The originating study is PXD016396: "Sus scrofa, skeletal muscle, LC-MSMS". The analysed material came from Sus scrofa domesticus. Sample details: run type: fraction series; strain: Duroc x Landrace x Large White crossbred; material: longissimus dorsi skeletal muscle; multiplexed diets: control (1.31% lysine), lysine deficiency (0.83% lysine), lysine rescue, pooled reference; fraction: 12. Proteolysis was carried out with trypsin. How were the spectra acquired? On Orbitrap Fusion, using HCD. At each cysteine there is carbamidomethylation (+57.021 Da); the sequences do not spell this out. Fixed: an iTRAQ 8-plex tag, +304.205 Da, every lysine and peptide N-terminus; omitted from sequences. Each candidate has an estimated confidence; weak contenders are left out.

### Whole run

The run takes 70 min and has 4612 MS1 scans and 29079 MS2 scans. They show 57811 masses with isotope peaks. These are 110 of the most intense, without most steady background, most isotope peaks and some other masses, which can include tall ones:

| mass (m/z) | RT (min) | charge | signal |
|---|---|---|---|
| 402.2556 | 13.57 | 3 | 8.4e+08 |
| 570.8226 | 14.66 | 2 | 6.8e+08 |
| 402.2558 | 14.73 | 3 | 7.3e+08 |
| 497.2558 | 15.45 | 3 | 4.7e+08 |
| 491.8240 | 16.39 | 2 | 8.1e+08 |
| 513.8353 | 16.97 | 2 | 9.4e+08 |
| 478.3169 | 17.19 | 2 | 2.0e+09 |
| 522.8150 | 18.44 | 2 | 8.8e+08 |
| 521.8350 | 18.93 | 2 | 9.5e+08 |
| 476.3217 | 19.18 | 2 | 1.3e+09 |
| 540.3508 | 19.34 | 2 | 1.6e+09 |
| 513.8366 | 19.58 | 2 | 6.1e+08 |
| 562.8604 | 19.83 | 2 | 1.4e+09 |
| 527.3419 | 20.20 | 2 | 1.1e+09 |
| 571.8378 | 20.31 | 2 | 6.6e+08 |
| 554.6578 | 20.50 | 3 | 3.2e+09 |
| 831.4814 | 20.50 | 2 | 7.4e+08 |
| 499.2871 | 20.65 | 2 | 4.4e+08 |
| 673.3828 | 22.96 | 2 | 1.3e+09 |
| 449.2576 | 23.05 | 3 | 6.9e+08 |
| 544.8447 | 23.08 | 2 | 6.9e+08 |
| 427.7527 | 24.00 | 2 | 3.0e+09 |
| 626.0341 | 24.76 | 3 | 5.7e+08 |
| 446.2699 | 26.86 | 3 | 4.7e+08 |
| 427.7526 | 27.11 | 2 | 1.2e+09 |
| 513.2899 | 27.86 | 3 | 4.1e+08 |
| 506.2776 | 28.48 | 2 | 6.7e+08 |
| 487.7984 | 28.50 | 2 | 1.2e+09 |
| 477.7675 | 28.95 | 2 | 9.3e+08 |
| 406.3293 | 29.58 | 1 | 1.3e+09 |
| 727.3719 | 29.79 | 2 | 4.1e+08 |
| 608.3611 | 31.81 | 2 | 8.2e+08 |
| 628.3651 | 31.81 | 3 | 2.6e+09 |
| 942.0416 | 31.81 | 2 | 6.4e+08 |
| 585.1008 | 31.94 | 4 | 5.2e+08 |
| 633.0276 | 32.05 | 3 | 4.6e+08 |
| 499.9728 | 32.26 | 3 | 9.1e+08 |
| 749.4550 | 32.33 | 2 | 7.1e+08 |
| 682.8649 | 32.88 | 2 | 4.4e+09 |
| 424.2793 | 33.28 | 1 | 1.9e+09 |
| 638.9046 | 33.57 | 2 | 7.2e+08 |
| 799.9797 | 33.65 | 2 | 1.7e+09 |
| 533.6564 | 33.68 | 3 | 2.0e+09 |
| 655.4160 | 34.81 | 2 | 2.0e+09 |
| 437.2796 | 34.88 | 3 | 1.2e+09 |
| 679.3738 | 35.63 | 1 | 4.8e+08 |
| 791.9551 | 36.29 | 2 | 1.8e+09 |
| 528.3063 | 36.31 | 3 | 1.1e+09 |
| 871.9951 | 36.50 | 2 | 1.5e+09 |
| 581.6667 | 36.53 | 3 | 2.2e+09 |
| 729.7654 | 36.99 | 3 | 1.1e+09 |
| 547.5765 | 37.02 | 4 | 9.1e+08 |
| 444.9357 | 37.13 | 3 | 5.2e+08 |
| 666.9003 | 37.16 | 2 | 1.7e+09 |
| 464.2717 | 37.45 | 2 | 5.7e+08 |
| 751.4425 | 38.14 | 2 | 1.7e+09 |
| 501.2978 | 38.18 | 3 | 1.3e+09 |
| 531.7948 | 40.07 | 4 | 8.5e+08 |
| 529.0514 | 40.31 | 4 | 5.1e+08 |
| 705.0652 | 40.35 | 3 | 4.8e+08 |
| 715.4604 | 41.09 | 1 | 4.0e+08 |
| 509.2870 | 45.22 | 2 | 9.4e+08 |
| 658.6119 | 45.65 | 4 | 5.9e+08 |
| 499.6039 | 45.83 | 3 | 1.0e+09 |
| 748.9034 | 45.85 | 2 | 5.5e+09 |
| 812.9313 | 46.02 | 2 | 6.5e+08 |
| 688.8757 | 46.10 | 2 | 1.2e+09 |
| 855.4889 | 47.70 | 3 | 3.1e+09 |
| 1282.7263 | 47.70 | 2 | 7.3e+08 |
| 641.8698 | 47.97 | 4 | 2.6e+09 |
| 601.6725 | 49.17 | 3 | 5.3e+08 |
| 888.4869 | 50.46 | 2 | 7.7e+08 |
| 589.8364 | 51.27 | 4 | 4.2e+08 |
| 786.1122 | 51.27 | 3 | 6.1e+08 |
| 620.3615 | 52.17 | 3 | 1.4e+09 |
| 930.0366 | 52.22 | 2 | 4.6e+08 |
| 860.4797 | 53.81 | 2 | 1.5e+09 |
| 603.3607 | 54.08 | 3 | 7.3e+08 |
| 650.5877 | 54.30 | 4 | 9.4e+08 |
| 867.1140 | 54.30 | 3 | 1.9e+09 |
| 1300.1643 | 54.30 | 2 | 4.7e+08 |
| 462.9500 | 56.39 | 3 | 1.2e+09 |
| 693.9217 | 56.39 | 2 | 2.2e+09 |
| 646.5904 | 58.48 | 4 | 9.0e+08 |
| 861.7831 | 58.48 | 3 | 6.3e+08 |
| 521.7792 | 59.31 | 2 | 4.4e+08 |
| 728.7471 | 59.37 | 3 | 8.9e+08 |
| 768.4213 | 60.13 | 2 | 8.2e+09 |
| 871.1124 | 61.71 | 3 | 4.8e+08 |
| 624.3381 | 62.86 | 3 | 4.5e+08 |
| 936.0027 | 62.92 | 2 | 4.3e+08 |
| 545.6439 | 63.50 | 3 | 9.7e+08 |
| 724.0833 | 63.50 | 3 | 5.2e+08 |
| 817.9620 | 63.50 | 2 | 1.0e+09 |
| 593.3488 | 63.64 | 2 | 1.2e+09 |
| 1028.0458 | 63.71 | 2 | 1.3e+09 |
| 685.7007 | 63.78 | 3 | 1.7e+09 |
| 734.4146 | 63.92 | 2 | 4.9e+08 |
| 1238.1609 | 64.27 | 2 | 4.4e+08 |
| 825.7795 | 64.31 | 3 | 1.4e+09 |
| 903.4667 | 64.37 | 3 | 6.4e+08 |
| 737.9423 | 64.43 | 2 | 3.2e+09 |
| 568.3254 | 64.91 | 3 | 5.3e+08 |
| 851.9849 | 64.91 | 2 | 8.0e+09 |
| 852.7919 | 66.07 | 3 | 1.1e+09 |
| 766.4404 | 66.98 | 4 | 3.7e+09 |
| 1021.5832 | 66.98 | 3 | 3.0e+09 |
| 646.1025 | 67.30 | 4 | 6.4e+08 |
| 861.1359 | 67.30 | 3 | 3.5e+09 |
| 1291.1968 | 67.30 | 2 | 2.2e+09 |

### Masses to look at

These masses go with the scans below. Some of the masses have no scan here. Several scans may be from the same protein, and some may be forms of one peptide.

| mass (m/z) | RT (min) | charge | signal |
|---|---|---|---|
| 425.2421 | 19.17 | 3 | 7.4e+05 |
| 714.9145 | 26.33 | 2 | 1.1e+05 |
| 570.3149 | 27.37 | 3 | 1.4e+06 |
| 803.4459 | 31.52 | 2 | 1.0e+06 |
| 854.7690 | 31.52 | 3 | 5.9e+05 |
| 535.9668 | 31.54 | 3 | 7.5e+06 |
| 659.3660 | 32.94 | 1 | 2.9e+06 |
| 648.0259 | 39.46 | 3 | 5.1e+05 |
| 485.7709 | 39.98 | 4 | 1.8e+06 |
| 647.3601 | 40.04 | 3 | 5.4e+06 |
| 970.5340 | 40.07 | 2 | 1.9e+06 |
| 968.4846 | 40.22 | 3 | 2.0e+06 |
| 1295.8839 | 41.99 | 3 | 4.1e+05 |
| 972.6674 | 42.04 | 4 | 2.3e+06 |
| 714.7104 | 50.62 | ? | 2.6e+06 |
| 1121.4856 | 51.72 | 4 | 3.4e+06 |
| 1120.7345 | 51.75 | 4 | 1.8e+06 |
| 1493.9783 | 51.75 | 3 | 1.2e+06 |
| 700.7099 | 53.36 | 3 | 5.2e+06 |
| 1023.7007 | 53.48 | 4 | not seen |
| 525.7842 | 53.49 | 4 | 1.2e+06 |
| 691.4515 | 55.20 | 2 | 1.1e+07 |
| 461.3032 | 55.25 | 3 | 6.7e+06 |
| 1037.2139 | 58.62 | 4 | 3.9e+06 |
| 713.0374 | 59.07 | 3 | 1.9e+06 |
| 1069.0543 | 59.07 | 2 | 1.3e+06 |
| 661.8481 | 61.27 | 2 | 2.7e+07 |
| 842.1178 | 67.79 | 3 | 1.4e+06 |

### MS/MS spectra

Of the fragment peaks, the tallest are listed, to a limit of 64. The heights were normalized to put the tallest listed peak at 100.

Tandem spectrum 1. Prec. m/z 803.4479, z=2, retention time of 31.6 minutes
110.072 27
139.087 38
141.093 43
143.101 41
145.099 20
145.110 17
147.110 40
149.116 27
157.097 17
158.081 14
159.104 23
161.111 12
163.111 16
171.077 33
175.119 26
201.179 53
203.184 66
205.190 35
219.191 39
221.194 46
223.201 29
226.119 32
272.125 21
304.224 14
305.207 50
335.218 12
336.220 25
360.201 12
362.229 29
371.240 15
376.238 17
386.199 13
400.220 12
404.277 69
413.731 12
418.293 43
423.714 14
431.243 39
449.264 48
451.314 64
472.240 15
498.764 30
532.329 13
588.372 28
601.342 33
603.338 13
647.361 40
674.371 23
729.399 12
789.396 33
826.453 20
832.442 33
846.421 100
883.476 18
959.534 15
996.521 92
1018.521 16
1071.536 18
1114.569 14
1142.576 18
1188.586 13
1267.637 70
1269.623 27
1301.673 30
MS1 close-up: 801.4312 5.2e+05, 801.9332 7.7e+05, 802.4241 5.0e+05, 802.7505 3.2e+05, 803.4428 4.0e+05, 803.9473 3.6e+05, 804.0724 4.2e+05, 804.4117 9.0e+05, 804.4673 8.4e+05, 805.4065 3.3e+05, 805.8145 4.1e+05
Fragment ions: {"y1": 451.314, "y2": 588.372, "y5": 959.534, "y7": 1188.586, "b1": 418.293, "b2": 532.329, "b3": 647.361, "b5": 832.442, "b6": 1018.521, "H immonium": 110.072, "whole tag": 305.207}
Proposed sequence: INDGQWHK
Conf.: 90%
Source protein: Laminin subunit alpha-2 (A0A8D1EP26)

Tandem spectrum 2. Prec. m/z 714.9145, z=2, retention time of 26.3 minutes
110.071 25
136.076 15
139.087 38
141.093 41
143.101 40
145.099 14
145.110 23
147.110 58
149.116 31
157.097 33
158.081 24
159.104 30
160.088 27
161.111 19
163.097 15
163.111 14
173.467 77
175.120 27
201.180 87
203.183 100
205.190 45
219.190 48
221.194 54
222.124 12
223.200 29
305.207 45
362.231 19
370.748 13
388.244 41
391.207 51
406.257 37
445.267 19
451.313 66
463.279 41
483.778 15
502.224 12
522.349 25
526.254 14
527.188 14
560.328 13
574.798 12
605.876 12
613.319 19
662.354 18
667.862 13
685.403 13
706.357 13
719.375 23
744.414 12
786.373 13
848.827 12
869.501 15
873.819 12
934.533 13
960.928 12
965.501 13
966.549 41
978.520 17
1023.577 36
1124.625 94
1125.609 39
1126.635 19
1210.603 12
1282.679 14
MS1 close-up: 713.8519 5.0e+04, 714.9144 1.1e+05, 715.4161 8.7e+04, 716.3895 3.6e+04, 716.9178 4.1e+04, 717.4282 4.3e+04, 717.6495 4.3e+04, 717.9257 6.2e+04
Fragment ions: {"y1": 451.313, "y2": 522.349, "y3": 685.403, "y5": 869.501, "y6": 966.549, "y6^2": 483.778, "y7": 1023.577, "b1": 406.257, "b2": 463.279, "b3": 560.328, "b5": 744.414, "b7": 978.520, "b2-H2O": 445.267, "Y immonium": 136.076}
Proposed sequence: TGPPSYAK
Conf.: 99%
Source protein: Laminin subunit alpha-2 (A0A8D1EP26)

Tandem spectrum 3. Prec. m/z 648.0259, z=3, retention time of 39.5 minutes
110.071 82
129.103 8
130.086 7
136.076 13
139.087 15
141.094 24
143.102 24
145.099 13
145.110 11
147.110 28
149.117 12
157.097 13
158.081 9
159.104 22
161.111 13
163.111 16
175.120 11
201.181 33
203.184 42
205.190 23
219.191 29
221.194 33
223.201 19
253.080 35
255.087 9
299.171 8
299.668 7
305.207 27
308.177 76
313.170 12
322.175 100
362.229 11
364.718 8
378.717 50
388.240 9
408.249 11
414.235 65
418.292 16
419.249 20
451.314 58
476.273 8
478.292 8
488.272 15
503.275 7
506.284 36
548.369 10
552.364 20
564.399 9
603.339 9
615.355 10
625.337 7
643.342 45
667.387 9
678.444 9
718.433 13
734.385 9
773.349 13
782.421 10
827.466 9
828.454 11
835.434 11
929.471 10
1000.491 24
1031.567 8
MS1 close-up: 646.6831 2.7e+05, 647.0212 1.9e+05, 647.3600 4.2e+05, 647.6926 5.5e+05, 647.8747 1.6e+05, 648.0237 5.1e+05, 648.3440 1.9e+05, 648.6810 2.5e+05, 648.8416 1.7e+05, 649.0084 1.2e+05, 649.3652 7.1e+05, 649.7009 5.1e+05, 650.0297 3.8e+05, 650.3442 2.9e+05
Fragment ions: {"y1": 451.314, "y2": 552.364, "y3": 667.387, "y4": 782.421, "y5": 929.471, "b1": 419.249, "b2": 506.284, "b3": 643.342, "b3^2": 322.175, "b4^2": 378.717, "b5": 827.466, "b5^2": 414.235, "b2-H2O": 488.272, "b3-H2O": 625.337, "b3-H2O^2": 313.170, "a2": 478.292, "a3": 615.355, "H immonium": 110.071}
Proposed sequence: NSHIAIAFDDTK picked at isotope +2
Conf.: 99%
Source protein: Laminin subunit alpha-2 (A0A8D1EP26)

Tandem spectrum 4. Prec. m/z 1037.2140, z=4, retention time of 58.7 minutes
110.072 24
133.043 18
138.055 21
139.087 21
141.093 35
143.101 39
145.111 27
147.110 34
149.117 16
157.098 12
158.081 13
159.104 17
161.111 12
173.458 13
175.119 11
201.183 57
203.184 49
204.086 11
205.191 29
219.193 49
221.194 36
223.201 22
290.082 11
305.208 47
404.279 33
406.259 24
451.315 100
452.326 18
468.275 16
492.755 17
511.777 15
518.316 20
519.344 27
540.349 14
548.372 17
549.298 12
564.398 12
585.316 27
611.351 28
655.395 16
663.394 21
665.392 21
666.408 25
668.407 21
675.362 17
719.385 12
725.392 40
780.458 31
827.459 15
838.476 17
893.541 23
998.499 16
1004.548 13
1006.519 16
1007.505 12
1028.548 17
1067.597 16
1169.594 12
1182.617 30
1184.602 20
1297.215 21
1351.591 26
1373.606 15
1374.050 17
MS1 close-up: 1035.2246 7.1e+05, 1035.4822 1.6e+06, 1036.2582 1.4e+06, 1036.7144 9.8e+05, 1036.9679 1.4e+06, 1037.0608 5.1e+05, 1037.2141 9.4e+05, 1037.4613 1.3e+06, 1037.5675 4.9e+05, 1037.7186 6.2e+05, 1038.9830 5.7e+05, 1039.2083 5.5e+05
Fragment ions: {"y1": 451.315, "y2": 611.351, "y3": 725.392, "y4": 838.476, "y5": 998.499, "b1": 406.259, "b2": 519.344, "b3": 666.408, "b5": 780.458, "b6": 893.541, "b8": 1182.617, "H immonium": 110.072, "C(cam) immonium": 133.043}
Proposed sequence: TIFGGICEPCQCFGHAESCDDITGECLNCK picked at isotope +2
Conf.: 85%
Also possible: none of these [15%]
Source protein: Laminin subunit alpha-2 (A0A8D1EP26)

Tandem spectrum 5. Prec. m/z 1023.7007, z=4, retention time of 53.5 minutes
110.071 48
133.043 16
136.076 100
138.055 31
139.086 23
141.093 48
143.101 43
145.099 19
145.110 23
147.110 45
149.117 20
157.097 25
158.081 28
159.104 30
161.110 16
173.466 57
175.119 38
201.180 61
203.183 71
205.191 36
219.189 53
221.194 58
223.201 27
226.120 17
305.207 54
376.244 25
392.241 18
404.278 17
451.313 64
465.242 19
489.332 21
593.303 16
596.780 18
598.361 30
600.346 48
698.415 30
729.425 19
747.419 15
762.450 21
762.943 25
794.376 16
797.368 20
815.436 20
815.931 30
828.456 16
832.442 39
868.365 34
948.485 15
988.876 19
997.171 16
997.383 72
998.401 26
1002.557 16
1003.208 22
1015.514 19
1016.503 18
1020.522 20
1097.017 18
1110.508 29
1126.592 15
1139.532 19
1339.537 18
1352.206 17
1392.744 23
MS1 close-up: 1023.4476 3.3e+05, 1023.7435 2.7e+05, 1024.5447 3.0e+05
Fragment ions: {"y1": 175.119, "y5": 600.346, "y9": 1392.744, "y16^2": 1139.532, "b1": 465.242, "b2": 593.303, "b4": 868.365, "b8-H2O": 1339.537, "C(cam) immonium": 133.043, "Y immonium": 136.076}
Proposed sequence: CQCDELCSYYQSCCTDYVAECKPQVTR picked at isotope +3
Conf.: 85%
Also possible: none of these [15%]
Source protein: Vitronectin (VTN, P48819)

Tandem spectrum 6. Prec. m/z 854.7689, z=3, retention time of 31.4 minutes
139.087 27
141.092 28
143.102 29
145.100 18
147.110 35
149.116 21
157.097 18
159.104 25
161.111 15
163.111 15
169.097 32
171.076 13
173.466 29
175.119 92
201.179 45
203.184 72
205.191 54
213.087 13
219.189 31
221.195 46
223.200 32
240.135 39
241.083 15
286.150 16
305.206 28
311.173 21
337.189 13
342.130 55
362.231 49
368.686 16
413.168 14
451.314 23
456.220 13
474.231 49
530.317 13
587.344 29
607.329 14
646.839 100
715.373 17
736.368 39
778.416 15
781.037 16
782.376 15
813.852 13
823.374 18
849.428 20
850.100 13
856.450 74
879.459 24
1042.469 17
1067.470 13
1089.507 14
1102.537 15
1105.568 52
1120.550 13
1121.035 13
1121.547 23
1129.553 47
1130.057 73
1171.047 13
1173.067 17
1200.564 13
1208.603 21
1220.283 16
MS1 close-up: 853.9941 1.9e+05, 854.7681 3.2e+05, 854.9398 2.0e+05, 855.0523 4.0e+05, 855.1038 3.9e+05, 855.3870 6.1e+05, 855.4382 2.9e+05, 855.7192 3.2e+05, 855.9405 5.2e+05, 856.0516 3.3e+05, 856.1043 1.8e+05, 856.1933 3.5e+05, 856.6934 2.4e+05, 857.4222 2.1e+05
Fragment ions: {"y1": 175.119, "y7": 778.416, "y8": 879.459, "y10": 1105.568, "b2^2": 311.173, "b3": 736.368, "b3^2": 368.686, "y15-H2O^2": 1042.469}
Proposed sequence: RCDECKPETFGLQSAR
Conf.: 90%
Source protein: Laminin subunit alpha-2 (A0A8D1EP26)

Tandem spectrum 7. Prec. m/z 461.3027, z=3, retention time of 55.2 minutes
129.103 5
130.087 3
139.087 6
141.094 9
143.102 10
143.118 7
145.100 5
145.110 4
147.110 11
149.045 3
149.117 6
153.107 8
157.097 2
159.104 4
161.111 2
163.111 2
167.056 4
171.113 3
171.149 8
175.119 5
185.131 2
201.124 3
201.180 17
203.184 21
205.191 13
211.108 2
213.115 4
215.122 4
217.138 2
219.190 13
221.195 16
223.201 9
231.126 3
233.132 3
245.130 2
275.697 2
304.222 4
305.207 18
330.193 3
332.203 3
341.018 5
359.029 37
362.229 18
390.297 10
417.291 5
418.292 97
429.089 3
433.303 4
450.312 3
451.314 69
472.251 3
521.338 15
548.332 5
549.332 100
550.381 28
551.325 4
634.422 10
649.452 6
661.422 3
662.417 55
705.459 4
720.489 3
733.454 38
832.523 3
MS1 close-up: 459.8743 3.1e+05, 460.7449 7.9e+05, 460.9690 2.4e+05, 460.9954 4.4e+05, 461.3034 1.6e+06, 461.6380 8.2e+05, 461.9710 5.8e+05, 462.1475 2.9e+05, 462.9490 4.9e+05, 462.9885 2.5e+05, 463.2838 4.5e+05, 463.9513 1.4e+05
Fragment ions: {"y1": 451.314, "y2": 550.381, "y2^2": 275.697, "y3": 649.452, "y4": 720.489, "y5^2": 417.291, "b1": 418.292, "b2": 549.332, "b3": 662.417, "b4": 733.454, "b5": 832.523, "y1-H2O": 433.303, "a1": 390.297, "a2": 521.338, "a3": 634.422, "a4": 705.459, "internal AV-CO": 143.118, "internal AV": 171.113, "internal ML": 245.130}
Proposed sequence: LMLAVVK
Conf.: 99%
Source protein: Annexin (A0A8D0RSK3)

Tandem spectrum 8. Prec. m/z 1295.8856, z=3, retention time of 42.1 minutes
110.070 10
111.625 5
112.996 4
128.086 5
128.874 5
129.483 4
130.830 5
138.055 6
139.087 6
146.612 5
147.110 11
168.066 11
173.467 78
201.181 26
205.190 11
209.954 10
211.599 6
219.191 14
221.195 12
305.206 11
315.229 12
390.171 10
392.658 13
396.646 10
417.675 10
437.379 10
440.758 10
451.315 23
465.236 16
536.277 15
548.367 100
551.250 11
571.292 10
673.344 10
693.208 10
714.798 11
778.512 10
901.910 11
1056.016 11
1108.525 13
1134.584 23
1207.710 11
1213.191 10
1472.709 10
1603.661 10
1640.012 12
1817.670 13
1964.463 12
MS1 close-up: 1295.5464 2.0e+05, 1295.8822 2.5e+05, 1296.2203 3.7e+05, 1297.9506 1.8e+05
Fragment ions: {"y1": 451.315, "y2": 548.367, "y7": 1108.525, "b1": 465.236, "b2": 536.277, "internal NFQ": 390.171, "H immonium": 110.070}
Proposed sequence: CAHGYFNFQEGGCTACDCSHLGNNCDPK picked at isotope +1
Conf.: 55%
Also possible: none of these [45%]
Source protein: Laminin subunit alpha-2 (A0A8D1EP26), if the peptide is right

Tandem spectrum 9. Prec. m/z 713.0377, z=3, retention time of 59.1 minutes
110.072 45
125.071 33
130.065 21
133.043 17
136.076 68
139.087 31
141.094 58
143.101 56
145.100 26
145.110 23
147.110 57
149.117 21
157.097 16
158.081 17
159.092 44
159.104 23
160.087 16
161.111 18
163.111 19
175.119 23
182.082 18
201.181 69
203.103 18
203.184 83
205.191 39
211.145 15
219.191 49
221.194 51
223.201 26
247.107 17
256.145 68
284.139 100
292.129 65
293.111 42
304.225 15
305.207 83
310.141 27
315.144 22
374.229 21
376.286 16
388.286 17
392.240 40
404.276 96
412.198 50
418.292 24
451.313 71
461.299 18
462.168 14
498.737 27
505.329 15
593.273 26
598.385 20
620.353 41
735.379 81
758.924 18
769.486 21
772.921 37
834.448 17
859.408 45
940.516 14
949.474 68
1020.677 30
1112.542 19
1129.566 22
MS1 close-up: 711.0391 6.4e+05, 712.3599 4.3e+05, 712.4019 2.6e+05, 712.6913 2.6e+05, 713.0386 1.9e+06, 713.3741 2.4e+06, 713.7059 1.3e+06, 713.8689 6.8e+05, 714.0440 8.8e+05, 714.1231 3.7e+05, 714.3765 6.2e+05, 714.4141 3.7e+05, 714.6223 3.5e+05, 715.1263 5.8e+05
Fragment ions: {"y1": 182.082, "y2": 310.141, "y4": 593.273, "b1": 392.240, "b2": 505.329, "b3": 620.353, "b4": 735.379, "b5": 834.448, "b6": 949.474, "b7": 1112.542, "b8^2": 772.921, "y2-H2O": 292.129, "y2-NH3": 293.111, "internal PWQ": 412.198, "Y immonium": 136.076, "W immonium": 159.092}
Proposed sequence: SLDDVDYKPWQY
Conf.: 99%
Source protein: Laminin subunit alpha-2 (A0A8D1EP26)

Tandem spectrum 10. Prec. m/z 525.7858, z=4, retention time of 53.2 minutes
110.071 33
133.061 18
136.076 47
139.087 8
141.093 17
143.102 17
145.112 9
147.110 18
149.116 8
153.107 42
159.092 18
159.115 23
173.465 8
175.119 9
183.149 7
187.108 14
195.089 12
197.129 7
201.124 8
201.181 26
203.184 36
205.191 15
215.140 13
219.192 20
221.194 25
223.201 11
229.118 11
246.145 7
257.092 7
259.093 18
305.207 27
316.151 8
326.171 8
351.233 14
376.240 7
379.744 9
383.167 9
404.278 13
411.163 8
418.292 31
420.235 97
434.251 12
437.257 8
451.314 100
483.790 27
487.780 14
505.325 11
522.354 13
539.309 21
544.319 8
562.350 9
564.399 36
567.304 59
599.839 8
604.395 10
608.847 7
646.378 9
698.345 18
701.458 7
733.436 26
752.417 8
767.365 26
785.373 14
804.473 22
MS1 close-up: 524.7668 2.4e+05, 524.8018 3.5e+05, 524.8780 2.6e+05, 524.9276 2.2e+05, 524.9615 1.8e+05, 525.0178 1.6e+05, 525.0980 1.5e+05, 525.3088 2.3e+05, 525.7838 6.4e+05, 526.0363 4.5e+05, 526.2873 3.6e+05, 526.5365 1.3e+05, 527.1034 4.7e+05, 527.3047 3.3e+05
Fragment ions: {"y1": 451.314, "y2": 564.399, "y3": 701.458, "y3^2": 351.233, "y4^2": 379.744, "y5^2": 437.257, "y6^2": 487.780, "y7^2": 544.319, "y8^2": 608.847, "b1": 420.235, "b2": 567.304, "b3": 698.345, "b4": 785.373, "y8-H2O^2": 599.839, "b4-H2O": 767.365, "a2": 539.309, "internal SVE": 316.151, "internal TDGH": 411.163, "H immonium": 110.071}
Proposed sequence: DFMSVELTDGHIK
Conf.: 99%
Source protein: Laminin subunit alpha-2 (A0A8D1EP26)

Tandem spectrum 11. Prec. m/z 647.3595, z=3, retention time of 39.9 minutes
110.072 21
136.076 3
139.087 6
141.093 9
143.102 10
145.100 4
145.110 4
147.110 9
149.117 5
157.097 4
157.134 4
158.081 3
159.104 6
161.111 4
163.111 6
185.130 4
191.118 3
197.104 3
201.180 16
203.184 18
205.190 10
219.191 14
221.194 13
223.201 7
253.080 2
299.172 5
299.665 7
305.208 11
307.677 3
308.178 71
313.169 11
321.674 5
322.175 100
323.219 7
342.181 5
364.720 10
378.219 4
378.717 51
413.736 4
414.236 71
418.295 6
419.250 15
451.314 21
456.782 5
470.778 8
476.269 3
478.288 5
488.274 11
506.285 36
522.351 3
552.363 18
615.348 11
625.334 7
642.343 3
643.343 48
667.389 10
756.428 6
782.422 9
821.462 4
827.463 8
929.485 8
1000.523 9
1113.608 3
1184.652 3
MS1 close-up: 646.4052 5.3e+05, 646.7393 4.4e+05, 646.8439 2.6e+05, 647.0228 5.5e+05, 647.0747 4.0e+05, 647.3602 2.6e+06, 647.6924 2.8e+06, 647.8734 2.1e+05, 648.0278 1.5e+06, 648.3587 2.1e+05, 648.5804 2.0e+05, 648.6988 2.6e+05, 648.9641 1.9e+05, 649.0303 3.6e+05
Fragment ions: {"y1": 451.314, "y2": 552.363, "y3": 667.389, "y4": 782.422, "y5": 929.485, "y6": 1000.523, "y7": 1113.608, "y8": 1184.652, "b1": 419.250, "b2": 506.285, "b3": 643.343, "b3^2": 322.175, "b4": 756.428, "b4^2": 378.717, "b5": 827.463, "b5^2": 414.236, "b6^2": 470.778, "b2-H2O": 488.274, "b3-H2O": 625.334, "b3-H2O^2": 313.169, "a2": 478.288, "a3": 615.348, "internal IA-CO": 157.134, "internal IA": 185.130, "H immonium": 110.072}
Proposed sequence: NSHIAIAFDDTK
Conf.: 99%
Source protein: Laminin subunit alpha-2 (A0A8D1EP26)

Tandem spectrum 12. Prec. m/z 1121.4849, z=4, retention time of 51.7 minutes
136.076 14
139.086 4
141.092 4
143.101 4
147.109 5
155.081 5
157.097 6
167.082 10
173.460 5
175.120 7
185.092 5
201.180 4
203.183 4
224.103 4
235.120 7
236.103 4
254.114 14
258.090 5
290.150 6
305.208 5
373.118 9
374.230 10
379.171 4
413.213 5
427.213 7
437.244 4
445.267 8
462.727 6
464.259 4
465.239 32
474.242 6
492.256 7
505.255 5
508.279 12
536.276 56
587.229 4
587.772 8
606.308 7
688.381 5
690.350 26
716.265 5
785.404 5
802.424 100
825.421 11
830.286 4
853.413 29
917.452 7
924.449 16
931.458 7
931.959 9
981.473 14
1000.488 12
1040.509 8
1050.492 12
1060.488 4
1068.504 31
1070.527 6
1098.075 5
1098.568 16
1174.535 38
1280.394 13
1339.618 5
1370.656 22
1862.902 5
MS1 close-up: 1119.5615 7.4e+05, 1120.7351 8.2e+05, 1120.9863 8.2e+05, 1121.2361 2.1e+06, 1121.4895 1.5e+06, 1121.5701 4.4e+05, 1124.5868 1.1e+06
Fragment ions: {"y1": 175.120, "y4": 505.255, "y5": 606.308, "y7": 802.424, "y8": 917.452, "y10": 1174.535, "y10^2": 587.772, "y12": 1370.656, "y17^2": 931.458, "b1": 465.239, "b2": 536.276, "b4": 690.350, "b5": 853.413, "b6": 924.449, "b7": 981.473, "b8": 1068.504, "b11": 1339.618, "y7-NH3": 785.404, "y19-NH3^2": 1060.488, "b8-H2O": 1050.492, "a1": 437.244, "a2": 508.279, "a5": 825.421, "a8": 1040.509, "internal PG": 155.081, "internal SP-CO": 157.097, "internal SP-H2O": 167.082, "internal SP": 185.092, "internal PH": 235.120, "internal PC": 258.090, "internal CDP": 373.118, "internal PHGS": 379.171, "internal PHGSL": 492.256, "Y immonium": 136.076, "y17^2 iso1": 931.959}
Proposed sequence: CAPGYAGSPSSPGGSCQECECDPHGSLPVPCDPVTGICR picked at isotope +3
Conf.: 90%
Source protein: Laminin subunit alpha-2 (A0A8D1EP26)

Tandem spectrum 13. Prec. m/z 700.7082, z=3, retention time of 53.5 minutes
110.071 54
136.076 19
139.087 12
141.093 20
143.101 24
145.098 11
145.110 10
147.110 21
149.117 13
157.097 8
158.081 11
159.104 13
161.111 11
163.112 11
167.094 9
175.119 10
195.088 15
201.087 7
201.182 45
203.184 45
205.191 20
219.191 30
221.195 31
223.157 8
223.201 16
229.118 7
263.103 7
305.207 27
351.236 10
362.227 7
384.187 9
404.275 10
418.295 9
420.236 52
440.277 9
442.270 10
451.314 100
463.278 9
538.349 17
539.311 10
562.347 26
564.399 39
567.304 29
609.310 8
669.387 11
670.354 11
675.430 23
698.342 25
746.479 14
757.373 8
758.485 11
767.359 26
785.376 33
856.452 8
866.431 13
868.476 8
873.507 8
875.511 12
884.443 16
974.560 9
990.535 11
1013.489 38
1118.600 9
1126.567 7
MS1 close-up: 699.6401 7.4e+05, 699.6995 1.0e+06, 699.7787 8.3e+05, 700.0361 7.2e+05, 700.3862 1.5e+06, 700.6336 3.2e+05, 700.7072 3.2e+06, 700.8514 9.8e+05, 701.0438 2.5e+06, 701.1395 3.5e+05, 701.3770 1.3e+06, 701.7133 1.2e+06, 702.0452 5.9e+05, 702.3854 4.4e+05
The same neutral mass as scan 10, at another charge and at about the same time. Recurring here: scan 10's b1, b2, b3, b4, y1, y2 and y3^2.
Fragment ions: {"y1": 451.314, "y2": 564.399, "y3^2": 351.236, "y4": 758.485, "y5": 873.507, "y6": 974.560, "b1": 420.236, "b2": 567.304, "b3": 698.342, "b4": 785.376, "b5": 884.443, "b6": 1013.489, "b7": 1126.567, "b4-H2O": 767.359, "b5-H2O": 866.431, "a2": 539.311, "a3": 670.354, "a5": 856.452, "internal GH-CO": 167.094, "internal GH": 195.088, "internal VE": 229.118, "H immonium": 110.071}
Proposed sequence: DFMSVELTDGHIK
Conf.: 99%
Source protein: Laminin subunit alpha-2 (A0A8D1EP26)

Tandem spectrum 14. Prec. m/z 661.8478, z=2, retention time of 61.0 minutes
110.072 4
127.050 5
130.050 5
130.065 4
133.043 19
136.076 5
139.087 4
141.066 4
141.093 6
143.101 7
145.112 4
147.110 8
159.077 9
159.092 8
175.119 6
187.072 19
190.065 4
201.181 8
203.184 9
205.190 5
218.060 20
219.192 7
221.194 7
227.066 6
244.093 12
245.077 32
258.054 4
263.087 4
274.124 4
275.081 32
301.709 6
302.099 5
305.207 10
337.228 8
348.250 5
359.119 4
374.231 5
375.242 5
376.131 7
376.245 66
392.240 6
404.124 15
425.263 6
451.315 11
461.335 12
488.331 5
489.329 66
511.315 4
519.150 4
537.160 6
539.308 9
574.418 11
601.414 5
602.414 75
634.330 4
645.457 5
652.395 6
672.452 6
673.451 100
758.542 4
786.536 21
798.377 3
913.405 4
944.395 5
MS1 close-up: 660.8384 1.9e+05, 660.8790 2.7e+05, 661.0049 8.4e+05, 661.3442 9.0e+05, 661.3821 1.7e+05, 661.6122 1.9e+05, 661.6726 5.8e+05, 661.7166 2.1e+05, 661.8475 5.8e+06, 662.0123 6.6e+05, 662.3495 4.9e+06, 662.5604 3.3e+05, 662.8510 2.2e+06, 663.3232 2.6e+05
Fragment ions: {"y2": 263.087, "y5": 537.160, "b1": 376.245, "b2": 489.329, "b3": 602.414, "b4": 673.451, "b5": 786.536, "y2-H2O": 245.077, "y3-H2O": 302.099, "y4-H2O": 359.119, "y5-H2O": 519.150, "a1": 348.250, "a2": 461.335, "a3": 574.418, "a4": 645.457, "a5": 758.542, "internal GE-CO": 159.077, "internal GE": 187.072, "internal CG-CO": 190.065, "internal CG": 218.060, "internal GGE": 244.093, "internal CGG": 275.081, "internal CGGE": 404.124, "C(cam) immonium": 133.043}
Proposed sequence: ALLAICGGED
Conf.: 99%
Source protein: Annexin (A0A8D0RSK3)

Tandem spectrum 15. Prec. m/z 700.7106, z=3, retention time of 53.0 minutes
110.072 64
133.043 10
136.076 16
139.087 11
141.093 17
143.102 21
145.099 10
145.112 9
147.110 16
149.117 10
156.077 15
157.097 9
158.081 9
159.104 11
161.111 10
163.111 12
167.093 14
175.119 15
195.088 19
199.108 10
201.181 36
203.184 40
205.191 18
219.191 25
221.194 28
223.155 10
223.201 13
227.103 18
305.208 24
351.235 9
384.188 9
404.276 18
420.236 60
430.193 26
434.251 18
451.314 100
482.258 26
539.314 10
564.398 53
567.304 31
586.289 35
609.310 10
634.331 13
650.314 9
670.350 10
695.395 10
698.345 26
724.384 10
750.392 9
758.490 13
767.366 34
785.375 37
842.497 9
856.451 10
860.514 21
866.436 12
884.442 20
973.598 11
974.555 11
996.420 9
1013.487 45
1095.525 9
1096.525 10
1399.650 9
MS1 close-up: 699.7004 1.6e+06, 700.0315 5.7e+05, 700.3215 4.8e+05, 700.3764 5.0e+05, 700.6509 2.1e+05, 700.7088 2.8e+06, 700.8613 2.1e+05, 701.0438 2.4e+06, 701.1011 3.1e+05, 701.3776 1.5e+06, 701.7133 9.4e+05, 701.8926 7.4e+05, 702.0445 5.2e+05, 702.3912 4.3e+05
Same neutral mass as scan 10, at another charge and at about the same time. Shared peaks include that scan's b1, b2, b3, b4, y1, y2 and y3^2.
Fragment ions: {"y1": 451.314, "y2": 564.398, "y3^2": 351.235, "y6": 974.555, "b1": 420.236, "b2": 567.304, "b3": 698.345, "b4": 785.375, "b5": 884.442, "b6": 1013.487, "b10": 1399.650, "b4-H2O": 767.366, "b5-H2O": 866.436, "a2": 539.314, "a3": 670.350, "a5": 856.451, "internal GH-CO": 167.093, "internal GH": 195.088, "H immonium": 110.072, "whole tag": 305.208}
Proposed sequence: DFMSVELTDGHIK
Conf.: 99%
Source protein: Laminin subunit alpha-2 (A0A8D1EP26)

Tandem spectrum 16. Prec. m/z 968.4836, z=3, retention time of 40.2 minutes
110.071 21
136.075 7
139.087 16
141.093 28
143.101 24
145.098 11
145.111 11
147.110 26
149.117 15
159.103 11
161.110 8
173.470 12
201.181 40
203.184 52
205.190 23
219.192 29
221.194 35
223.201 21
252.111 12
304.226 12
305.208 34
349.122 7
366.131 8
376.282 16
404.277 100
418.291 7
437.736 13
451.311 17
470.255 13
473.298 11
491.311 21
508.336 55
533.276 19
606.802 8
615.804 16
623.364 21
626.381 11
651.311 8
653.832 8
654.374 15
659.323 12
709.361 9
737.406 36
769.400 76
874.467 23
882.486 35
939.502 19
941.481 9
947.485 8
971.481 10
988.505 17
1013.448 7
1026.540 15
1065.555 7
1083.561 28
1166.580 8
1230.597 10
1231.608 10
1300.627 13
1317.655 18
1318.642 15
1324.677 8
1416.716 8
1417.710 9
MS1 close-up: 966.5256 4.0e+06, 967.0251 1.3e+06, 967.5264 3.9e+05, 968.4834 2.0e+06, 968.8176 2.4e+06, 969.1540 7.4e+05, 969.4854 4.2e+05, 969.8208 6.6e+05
Fragment ions: {"y1": 451.311, "y2": 508.336, "y3": 623.364, "y4": 737.406, "y5": 874.467, "y5^2": 437.736, "y6": 988.505, "y8^2": 615.804, "y9": 1317.655, "y9^2": 659.323, "y10": 1416.716, "b1": 404.277, "b2": 491.311, "b3": 654.374, "b4": 769.400, "b5": 882.486, "b6": 939.502, "b7": 1026.540, "b8": 1083.561, "b9": 1230.597, "y6-NH3": 971.481, "y8-H2O^2": 606.802, "y9-NH3": 1300.627, "b2-H2O": 473.298, "b8-H2O": 1065.555, "a1": 376.282, "a3": 626.381, "internal NH": 252.111, "internal SYD": 366.131, "H immonium": 110.071, "Y immonium": 136.075, "b9 iso1": 1231.608, "y10 iso1": 1417.710}
Proposed sequence: VSYDLGSGM[Oxidation]ASVVSNQNHNDGK
Conf.: 99%
Source protein: Laminin subunit alpha-2 (A0A8D1EP26)

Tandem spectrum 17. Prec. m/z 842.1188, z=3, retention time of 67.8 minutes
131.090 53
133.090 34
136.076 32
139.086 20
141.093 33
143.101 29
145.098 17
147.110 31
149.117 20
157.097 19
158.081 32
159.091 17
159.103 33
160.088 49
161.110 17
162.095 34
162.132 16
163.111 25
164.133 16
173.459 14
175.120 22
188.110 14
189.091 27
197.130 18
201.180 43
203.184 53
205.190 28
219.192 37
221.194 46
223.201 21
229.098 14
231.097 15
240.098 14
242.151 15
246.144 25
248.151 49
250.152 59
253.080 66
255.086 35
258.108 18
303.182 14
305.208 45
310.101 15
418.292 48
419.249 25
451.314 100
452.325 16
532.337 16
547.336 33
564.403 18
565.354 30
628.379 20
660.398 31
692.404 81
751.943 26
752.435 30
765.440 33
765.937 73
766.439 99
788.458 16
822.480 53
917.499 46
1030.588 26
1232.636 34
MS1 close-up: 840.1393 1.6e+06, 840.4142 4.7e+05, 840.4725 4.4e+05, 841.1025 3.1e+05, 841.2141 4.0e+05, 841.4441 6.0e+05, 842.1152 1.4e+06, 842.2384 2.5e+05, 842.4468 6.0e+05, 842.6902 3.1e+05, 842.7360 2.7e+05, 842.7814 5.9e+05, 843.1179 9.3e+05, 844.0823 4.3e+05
Fragment ions: -
Proposed sequence: no confident match

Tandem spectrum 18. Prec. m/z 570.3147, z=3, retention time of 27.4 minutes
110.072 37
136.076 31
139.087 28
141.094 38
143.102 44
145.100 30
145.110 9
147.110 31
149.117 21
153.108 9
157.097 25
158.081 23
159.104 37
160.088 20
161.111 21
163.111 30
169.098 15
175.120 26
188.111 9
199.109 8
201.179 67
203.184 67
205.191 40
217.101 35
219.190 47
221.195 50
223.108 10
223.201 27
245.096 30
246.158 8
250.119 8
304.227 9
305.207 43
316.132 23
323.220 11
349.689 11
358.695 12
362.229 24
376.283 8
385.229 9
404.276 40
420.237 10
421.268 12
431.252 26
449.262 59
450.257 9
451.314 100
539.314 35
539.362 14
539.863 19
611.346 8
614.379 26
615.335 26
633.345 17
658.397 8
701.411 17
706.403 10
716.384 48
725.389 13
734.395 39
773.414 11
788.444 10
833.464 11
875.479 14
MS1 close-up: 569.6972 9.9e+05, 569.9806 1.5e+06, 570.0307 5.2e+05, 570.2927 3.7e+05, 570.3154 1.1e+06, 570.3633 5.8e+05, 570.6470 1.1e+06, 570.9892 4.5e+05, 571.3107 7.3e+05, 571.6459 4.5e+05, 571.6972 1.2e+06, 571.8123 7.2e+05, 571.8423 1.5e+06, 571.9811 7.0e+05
Fragment ions: {"y1": 451.314, "y2": 614.379, "y3": 701.411, "y4": 788.444, "y5": 875.479, "b1": 362.229, "b2": 449.262, "b4": 633.345, "b5": 734.395, "b6": 833.464, "b2-H2O": 431.252, "b4-H2O": 615.335, "b5-H2O": 716.384, "a2": 421.268, "a5": 706.403, "Y immonium": 136.076}
Proposed sequence: GSPSTVSSSYK picked at isotope +1
Conf.: 99%
Source protein: Neurofilament medium polypeptide (NEFM, P08552)

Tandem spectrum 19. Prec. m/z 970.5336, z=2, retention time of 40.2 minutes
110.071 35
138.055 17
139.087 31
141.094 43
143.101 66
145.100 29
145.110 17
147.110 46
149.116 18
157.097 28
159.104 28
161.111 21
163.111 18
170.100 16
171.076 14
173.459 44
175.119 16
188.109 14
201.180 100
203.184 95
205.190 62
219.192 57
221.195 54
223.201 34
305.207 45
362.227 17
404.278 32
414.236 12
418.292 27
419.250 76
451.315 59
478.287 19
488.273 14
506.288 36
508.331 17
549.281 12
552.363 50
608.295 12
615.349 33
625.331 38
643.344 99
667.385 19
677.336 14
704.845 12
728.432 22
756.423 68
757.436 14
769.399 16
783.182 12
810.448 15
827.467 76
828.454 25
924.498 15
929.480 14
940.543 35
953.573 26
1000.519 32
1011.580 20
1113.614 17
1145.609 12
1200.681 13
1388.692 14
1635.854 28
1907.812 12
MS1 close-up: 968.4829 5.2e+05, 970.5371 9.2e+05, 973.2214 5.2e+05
Same neutral mass as scan 11, at another charge and at about the same time. Recurring here: that scan's b4, b5, y1, y2, y3, y5, y6 and y7.
Fragment ions: {"y1": 451.315, "y2": 552.363, "y3": 667.385, "y5": 929.480, "y6": 1000.519, "y7": 1113.614, "b1": 419.250, "b2": 506.288, "b3": 643.344, "b4": 756.423, "b5": 827.467, "b6": 940.543, "b7": 1011.580, "b10": 1388.692, "b2-H2O": 488.273, "b3-H2O": 625.331, "b5-NH3": 810.448, "a2": 478.287, "a3": 615.349, "a4": 728.432, "H immonium": 110.071}
Proposed sequence: NSHIAIAFDDTK
Conf.: 99%
Source protein: Laminin subunit alpha-2 (A0A8D1EP26)

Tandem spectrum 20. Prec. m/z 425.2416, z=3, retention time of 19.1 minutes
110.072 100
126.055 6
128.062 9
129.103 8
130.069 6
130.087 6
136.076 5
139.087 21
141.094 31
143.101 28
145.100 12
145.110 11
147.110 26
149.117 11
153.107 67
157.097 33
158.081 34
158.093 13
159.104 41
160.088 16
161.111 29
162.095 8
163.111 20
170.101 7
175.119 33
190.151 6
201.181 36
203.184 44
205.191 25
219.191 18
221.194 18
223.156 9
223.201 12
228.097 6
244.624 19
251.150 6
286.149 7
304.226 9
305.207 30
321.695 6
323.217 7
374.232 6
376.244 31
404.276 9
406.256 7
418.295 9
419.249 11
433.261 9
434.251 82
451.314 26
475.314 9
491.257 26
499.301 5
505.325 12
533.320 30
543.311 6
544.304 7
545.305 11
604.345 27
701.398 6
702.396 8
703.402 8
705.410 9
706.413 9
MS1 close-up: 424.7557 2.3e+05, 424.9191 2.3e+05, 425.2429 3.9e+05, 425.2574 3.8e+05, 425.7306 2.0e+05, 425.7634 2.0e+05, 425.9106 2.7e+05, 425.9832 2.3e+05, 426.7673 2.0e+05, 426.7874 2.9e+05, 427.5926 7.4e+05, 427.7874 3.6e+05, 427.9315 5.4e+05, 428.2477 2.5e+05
Fragment ions: {"y1": 175.119, "y5": 491.257, "y6": 604.345, "b1": 434.251, "b2": 533.320, "y1-NH3": 158.093, "y3-NH3": 286.149, "a1": 406.256, "a2": 505.325, "H immonium": 110.072}
Proposed sequence: EVHLSTGAR
Conf.: 98%
Source protein: Laminin subunit alpha-2 (A0A8D1EP26)

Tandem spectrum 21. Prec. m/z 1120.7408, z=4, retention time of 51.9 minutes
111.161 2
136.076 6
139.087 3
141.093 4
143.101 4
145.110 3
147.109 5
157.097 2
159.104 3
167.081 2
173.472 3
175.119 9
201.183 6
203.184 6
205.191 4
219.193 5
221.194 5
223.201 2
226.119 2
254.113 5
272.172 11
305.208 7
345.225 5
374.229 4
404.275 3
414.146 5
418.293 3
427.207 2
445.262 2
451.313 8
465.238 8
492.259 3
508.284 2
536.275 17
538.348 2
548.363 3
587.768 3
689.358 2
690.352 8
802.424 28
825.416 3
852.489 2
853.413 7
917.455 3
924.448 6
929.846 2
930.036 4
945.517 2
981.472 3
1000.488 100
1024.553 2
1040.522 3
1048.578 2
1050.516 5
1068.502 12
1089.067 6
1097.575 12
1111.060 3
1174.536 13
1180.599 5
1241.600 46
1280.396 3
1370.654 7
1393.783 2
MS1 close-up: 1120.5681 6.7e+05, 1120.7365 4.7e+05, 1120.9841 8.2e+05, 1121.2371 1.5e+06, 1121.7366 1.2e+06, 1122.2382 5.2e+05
Fragment ions: {"y1": 175.119, "y7": 802.424, "y8": 917.455, "y10": 1174.536, "y10^2": 587.768, "y12": 1370.654, "b1": 465.238, "b2": 536.275, "b4": 690.352, "b5": 853.413, "b6": 924.448, "b7": 981.472, "b8": 1068.502, "a2": 508.284, "a5": 825.416, "internal APG": 226.119, "Y immonium": 136.076}
Proposed sequence: CAPGYAGSPSSPGGSCQECECDPHGSLPVPCDPVTGICR
Conf.: 90%
Source protein: Laminin subunit alpha-2 (A0A8D1EP26)

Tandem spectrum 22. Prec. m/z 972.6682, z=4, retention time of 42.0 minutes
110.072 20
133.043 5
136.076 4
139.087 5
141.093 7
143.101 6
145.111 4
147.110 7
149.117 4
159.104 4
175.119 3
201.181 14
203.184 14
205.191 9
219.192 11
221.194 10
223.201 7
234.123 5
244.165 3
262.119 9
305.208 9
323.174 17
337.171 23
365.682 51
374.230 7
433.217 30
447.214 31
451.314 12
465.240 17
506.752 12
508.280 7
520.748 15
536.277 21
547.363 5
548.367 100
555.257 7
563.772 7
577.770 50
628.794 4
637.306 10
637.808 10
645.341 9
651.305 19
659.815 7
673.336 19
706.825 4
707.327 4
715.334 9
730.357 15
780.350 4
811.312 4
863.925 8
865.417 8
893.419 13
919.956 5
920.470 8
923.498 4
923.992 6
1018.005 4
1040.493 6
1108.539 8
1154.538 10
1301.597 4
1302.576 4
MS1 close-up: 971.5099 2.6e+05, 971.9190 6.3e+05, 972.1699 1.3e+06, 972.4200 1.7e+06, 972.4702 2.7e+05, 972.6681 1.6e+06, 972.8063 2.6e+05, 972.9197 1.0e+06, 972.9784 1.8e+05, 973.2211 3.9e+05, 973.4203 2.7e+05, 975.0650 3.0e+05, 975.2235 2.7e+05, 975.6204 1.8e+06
Fragment ions: {"y1": 451.314, "y2": 548.367, "y7": 1108.539, "b1": 465.240, "b2": 536.277, "b3": 673.336, "b3^2": 337.171, "b4": 730.357, "b4^2": 365.682, "b5": 893.419, "b5^2": 447.214, "b6": 1040.493, "b6^2": 520.748, "b7": 1154.538, "b7^2": 577.770, "b8": 1301.597, "b8^2": 651.305, "b9^2": 715.334, "b9-NH3^2": 706.825, "a2": 508.280, "a3": 645.341, "internal FN-CO": 234.123, "internal FN": 262.119, "H immonium": 110.072, "C(cam) immonium": 133.043, "Y immonium": 136.076, "b9-NH3^2 iso1": 707.327}
Proposed sequence: CAHGYFNFQEGGCTACDCSHLGNNCDPK picked at isotope +3
Conf.: 90%
Source protein: Laminin subunit alpha-2 (A0A8D1EP26)

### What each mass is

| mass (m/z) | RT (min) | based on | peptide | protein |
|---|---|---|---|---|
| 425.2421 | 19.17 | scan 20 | EVHLSTGAR | Laminin subunit alpha-2 (A0A8D1EP26) |
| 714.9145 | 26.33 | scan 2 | TGPPSYAK | Laminin subunit alpha-2 (A0A8D1EP26) |
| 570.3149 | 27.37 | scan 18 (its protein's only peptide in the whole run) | GSPSTVSSSYK picked at isotope +1 | NEFM (rests on one peptide) |
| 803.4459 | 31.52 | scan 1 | INDGQWHK | Laminin subunit alpha-2 (A0A8D1EP26) |
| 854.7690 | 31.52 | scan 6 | RCDECKPETFGLQSAR | Laminin subunit alpha-2 (A0A8D1EP26) |
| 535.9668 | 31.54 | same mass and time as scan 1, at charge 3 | INDGQWHK | Laminin subunit alpha-2 (A0A8D1EP26) |
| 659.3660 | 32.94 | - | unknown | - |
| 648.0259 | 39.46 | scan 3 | NSHIAIAFDDTK picked at isotope +2 | Laminin subunit alpha-2 (A0A8D1EP26) |
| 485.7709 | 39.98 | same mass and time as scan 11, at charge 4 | NSHIAIAFDDTK | Laminin subunit alpha-2 (A0A8D1EP26) |
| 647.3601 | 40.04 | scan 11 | NSHIAIAFDDTK | Laminin subunit alpha-2 (A0A8D1EP26) |
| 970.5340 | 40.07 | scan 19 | NSHIAIAFDDTK | Laminin subunit alpha-2 (A0A8D1EP26) |
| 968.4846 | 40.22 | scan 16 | VSYDLGSGM[Oxidation]ASVVSNQNHNDGK | Laminin subunit alpha-2 (A0A8D1EP26) |
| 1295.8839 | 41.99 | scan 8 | CAHGYFNFQEGGCTACDCSHLGNNCDPK picked at isotope +1 (uncertain) | Laminin subunit alpha-2 (A0A8D1EP26), if the peptide is right |
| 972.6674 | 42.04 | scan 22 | CAHGYFNFQEGGCTACDCSHLGNNCDPK picked at isotope +3 | Laminin subunit alpha-2 (A0A8D1EP26) |
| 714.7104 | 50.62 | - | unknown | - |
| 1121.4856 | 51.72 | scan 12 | CAPGYAGSPSSPGGSCQECECDPHGSLPVPCDPVTGICR picked at isotope +3 | Laminin subunit alpha-2 (A0A8D1EP26) |
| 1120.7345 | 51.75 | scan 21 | CAPGYAGSPSSPGGSCQECECDPHGSLPVPCDPVTGICR | Laminin subunit alpha-2 (A0A8D1EP26) |
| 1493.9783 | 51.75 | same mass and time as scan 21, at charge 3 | CAPGYAGSPSSPGGSCQECECDPHGSLPVPCDPVTGICR | Laminin subunit alpha-2 (A0A8D1EP26) |
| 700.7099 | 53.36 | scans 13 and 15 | DFMSVELTDGHIK | Laminin subunit alpha-2 (A0A8D1EP26) |
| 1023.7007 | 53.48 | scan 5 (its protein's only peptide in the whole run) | CQCDELCSYYQSCCTDYVAECKPQVTR picked at isotope +3 | VTN (rests on one peptide) |
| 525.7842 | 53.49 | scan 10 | DFMSVELTDGHIK | Laminin subunit alpha-2 (A0A8D1EP26) |
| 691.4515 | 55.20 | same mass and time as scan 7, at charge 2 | LMLAVVK | Annexin (A0A8D0RSK3) |
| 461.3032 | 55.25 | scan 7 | LMLAVVK | Annexin (A0A8D0RSK3) |
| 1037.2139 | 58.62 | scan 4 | TIFGGICEPCQCFGHAESCDDITGECLNCK picked at isotope +2 | Laminin subunit alpha-2 (A0A8D1EP26) |
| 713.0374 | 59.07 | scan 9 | SLDDVDYKPWQY | Laminin subunit alpha-2 (A0A8D1EP26) |
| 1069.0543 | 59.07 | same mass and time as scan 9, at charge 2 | SLDDVDYKPWQY | Laminin subunit alpha-2 (A0A8D1EP26) |
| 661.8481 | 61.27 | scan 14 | ALLAICGGED | Annexin (A0A8D0RSK3) |
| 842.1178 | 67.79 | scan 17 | unknown | - |

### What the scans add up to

- Scans 1, 2, 3, 4, 6, 9, 10, 11, 12, 13, 15, 16, 19, 20, 21 and 22: 11 peptides of Laminin subunit alpha-2 (A0A8D1EP26). These scans cover residues 161-172, 190-197, 753-782, 952-967, 1004-1031, 1514-1552, 2392-2426, 2601-2609, 2777-2788 and 2848-2855 of its 3128 residues. Scan 8 may belong here too.
- Scans 7 and 14: 2 peptides of Annexin (A0A8D0RSK3). These scans cover residues 244-250 and 667-676 of its 676 residues.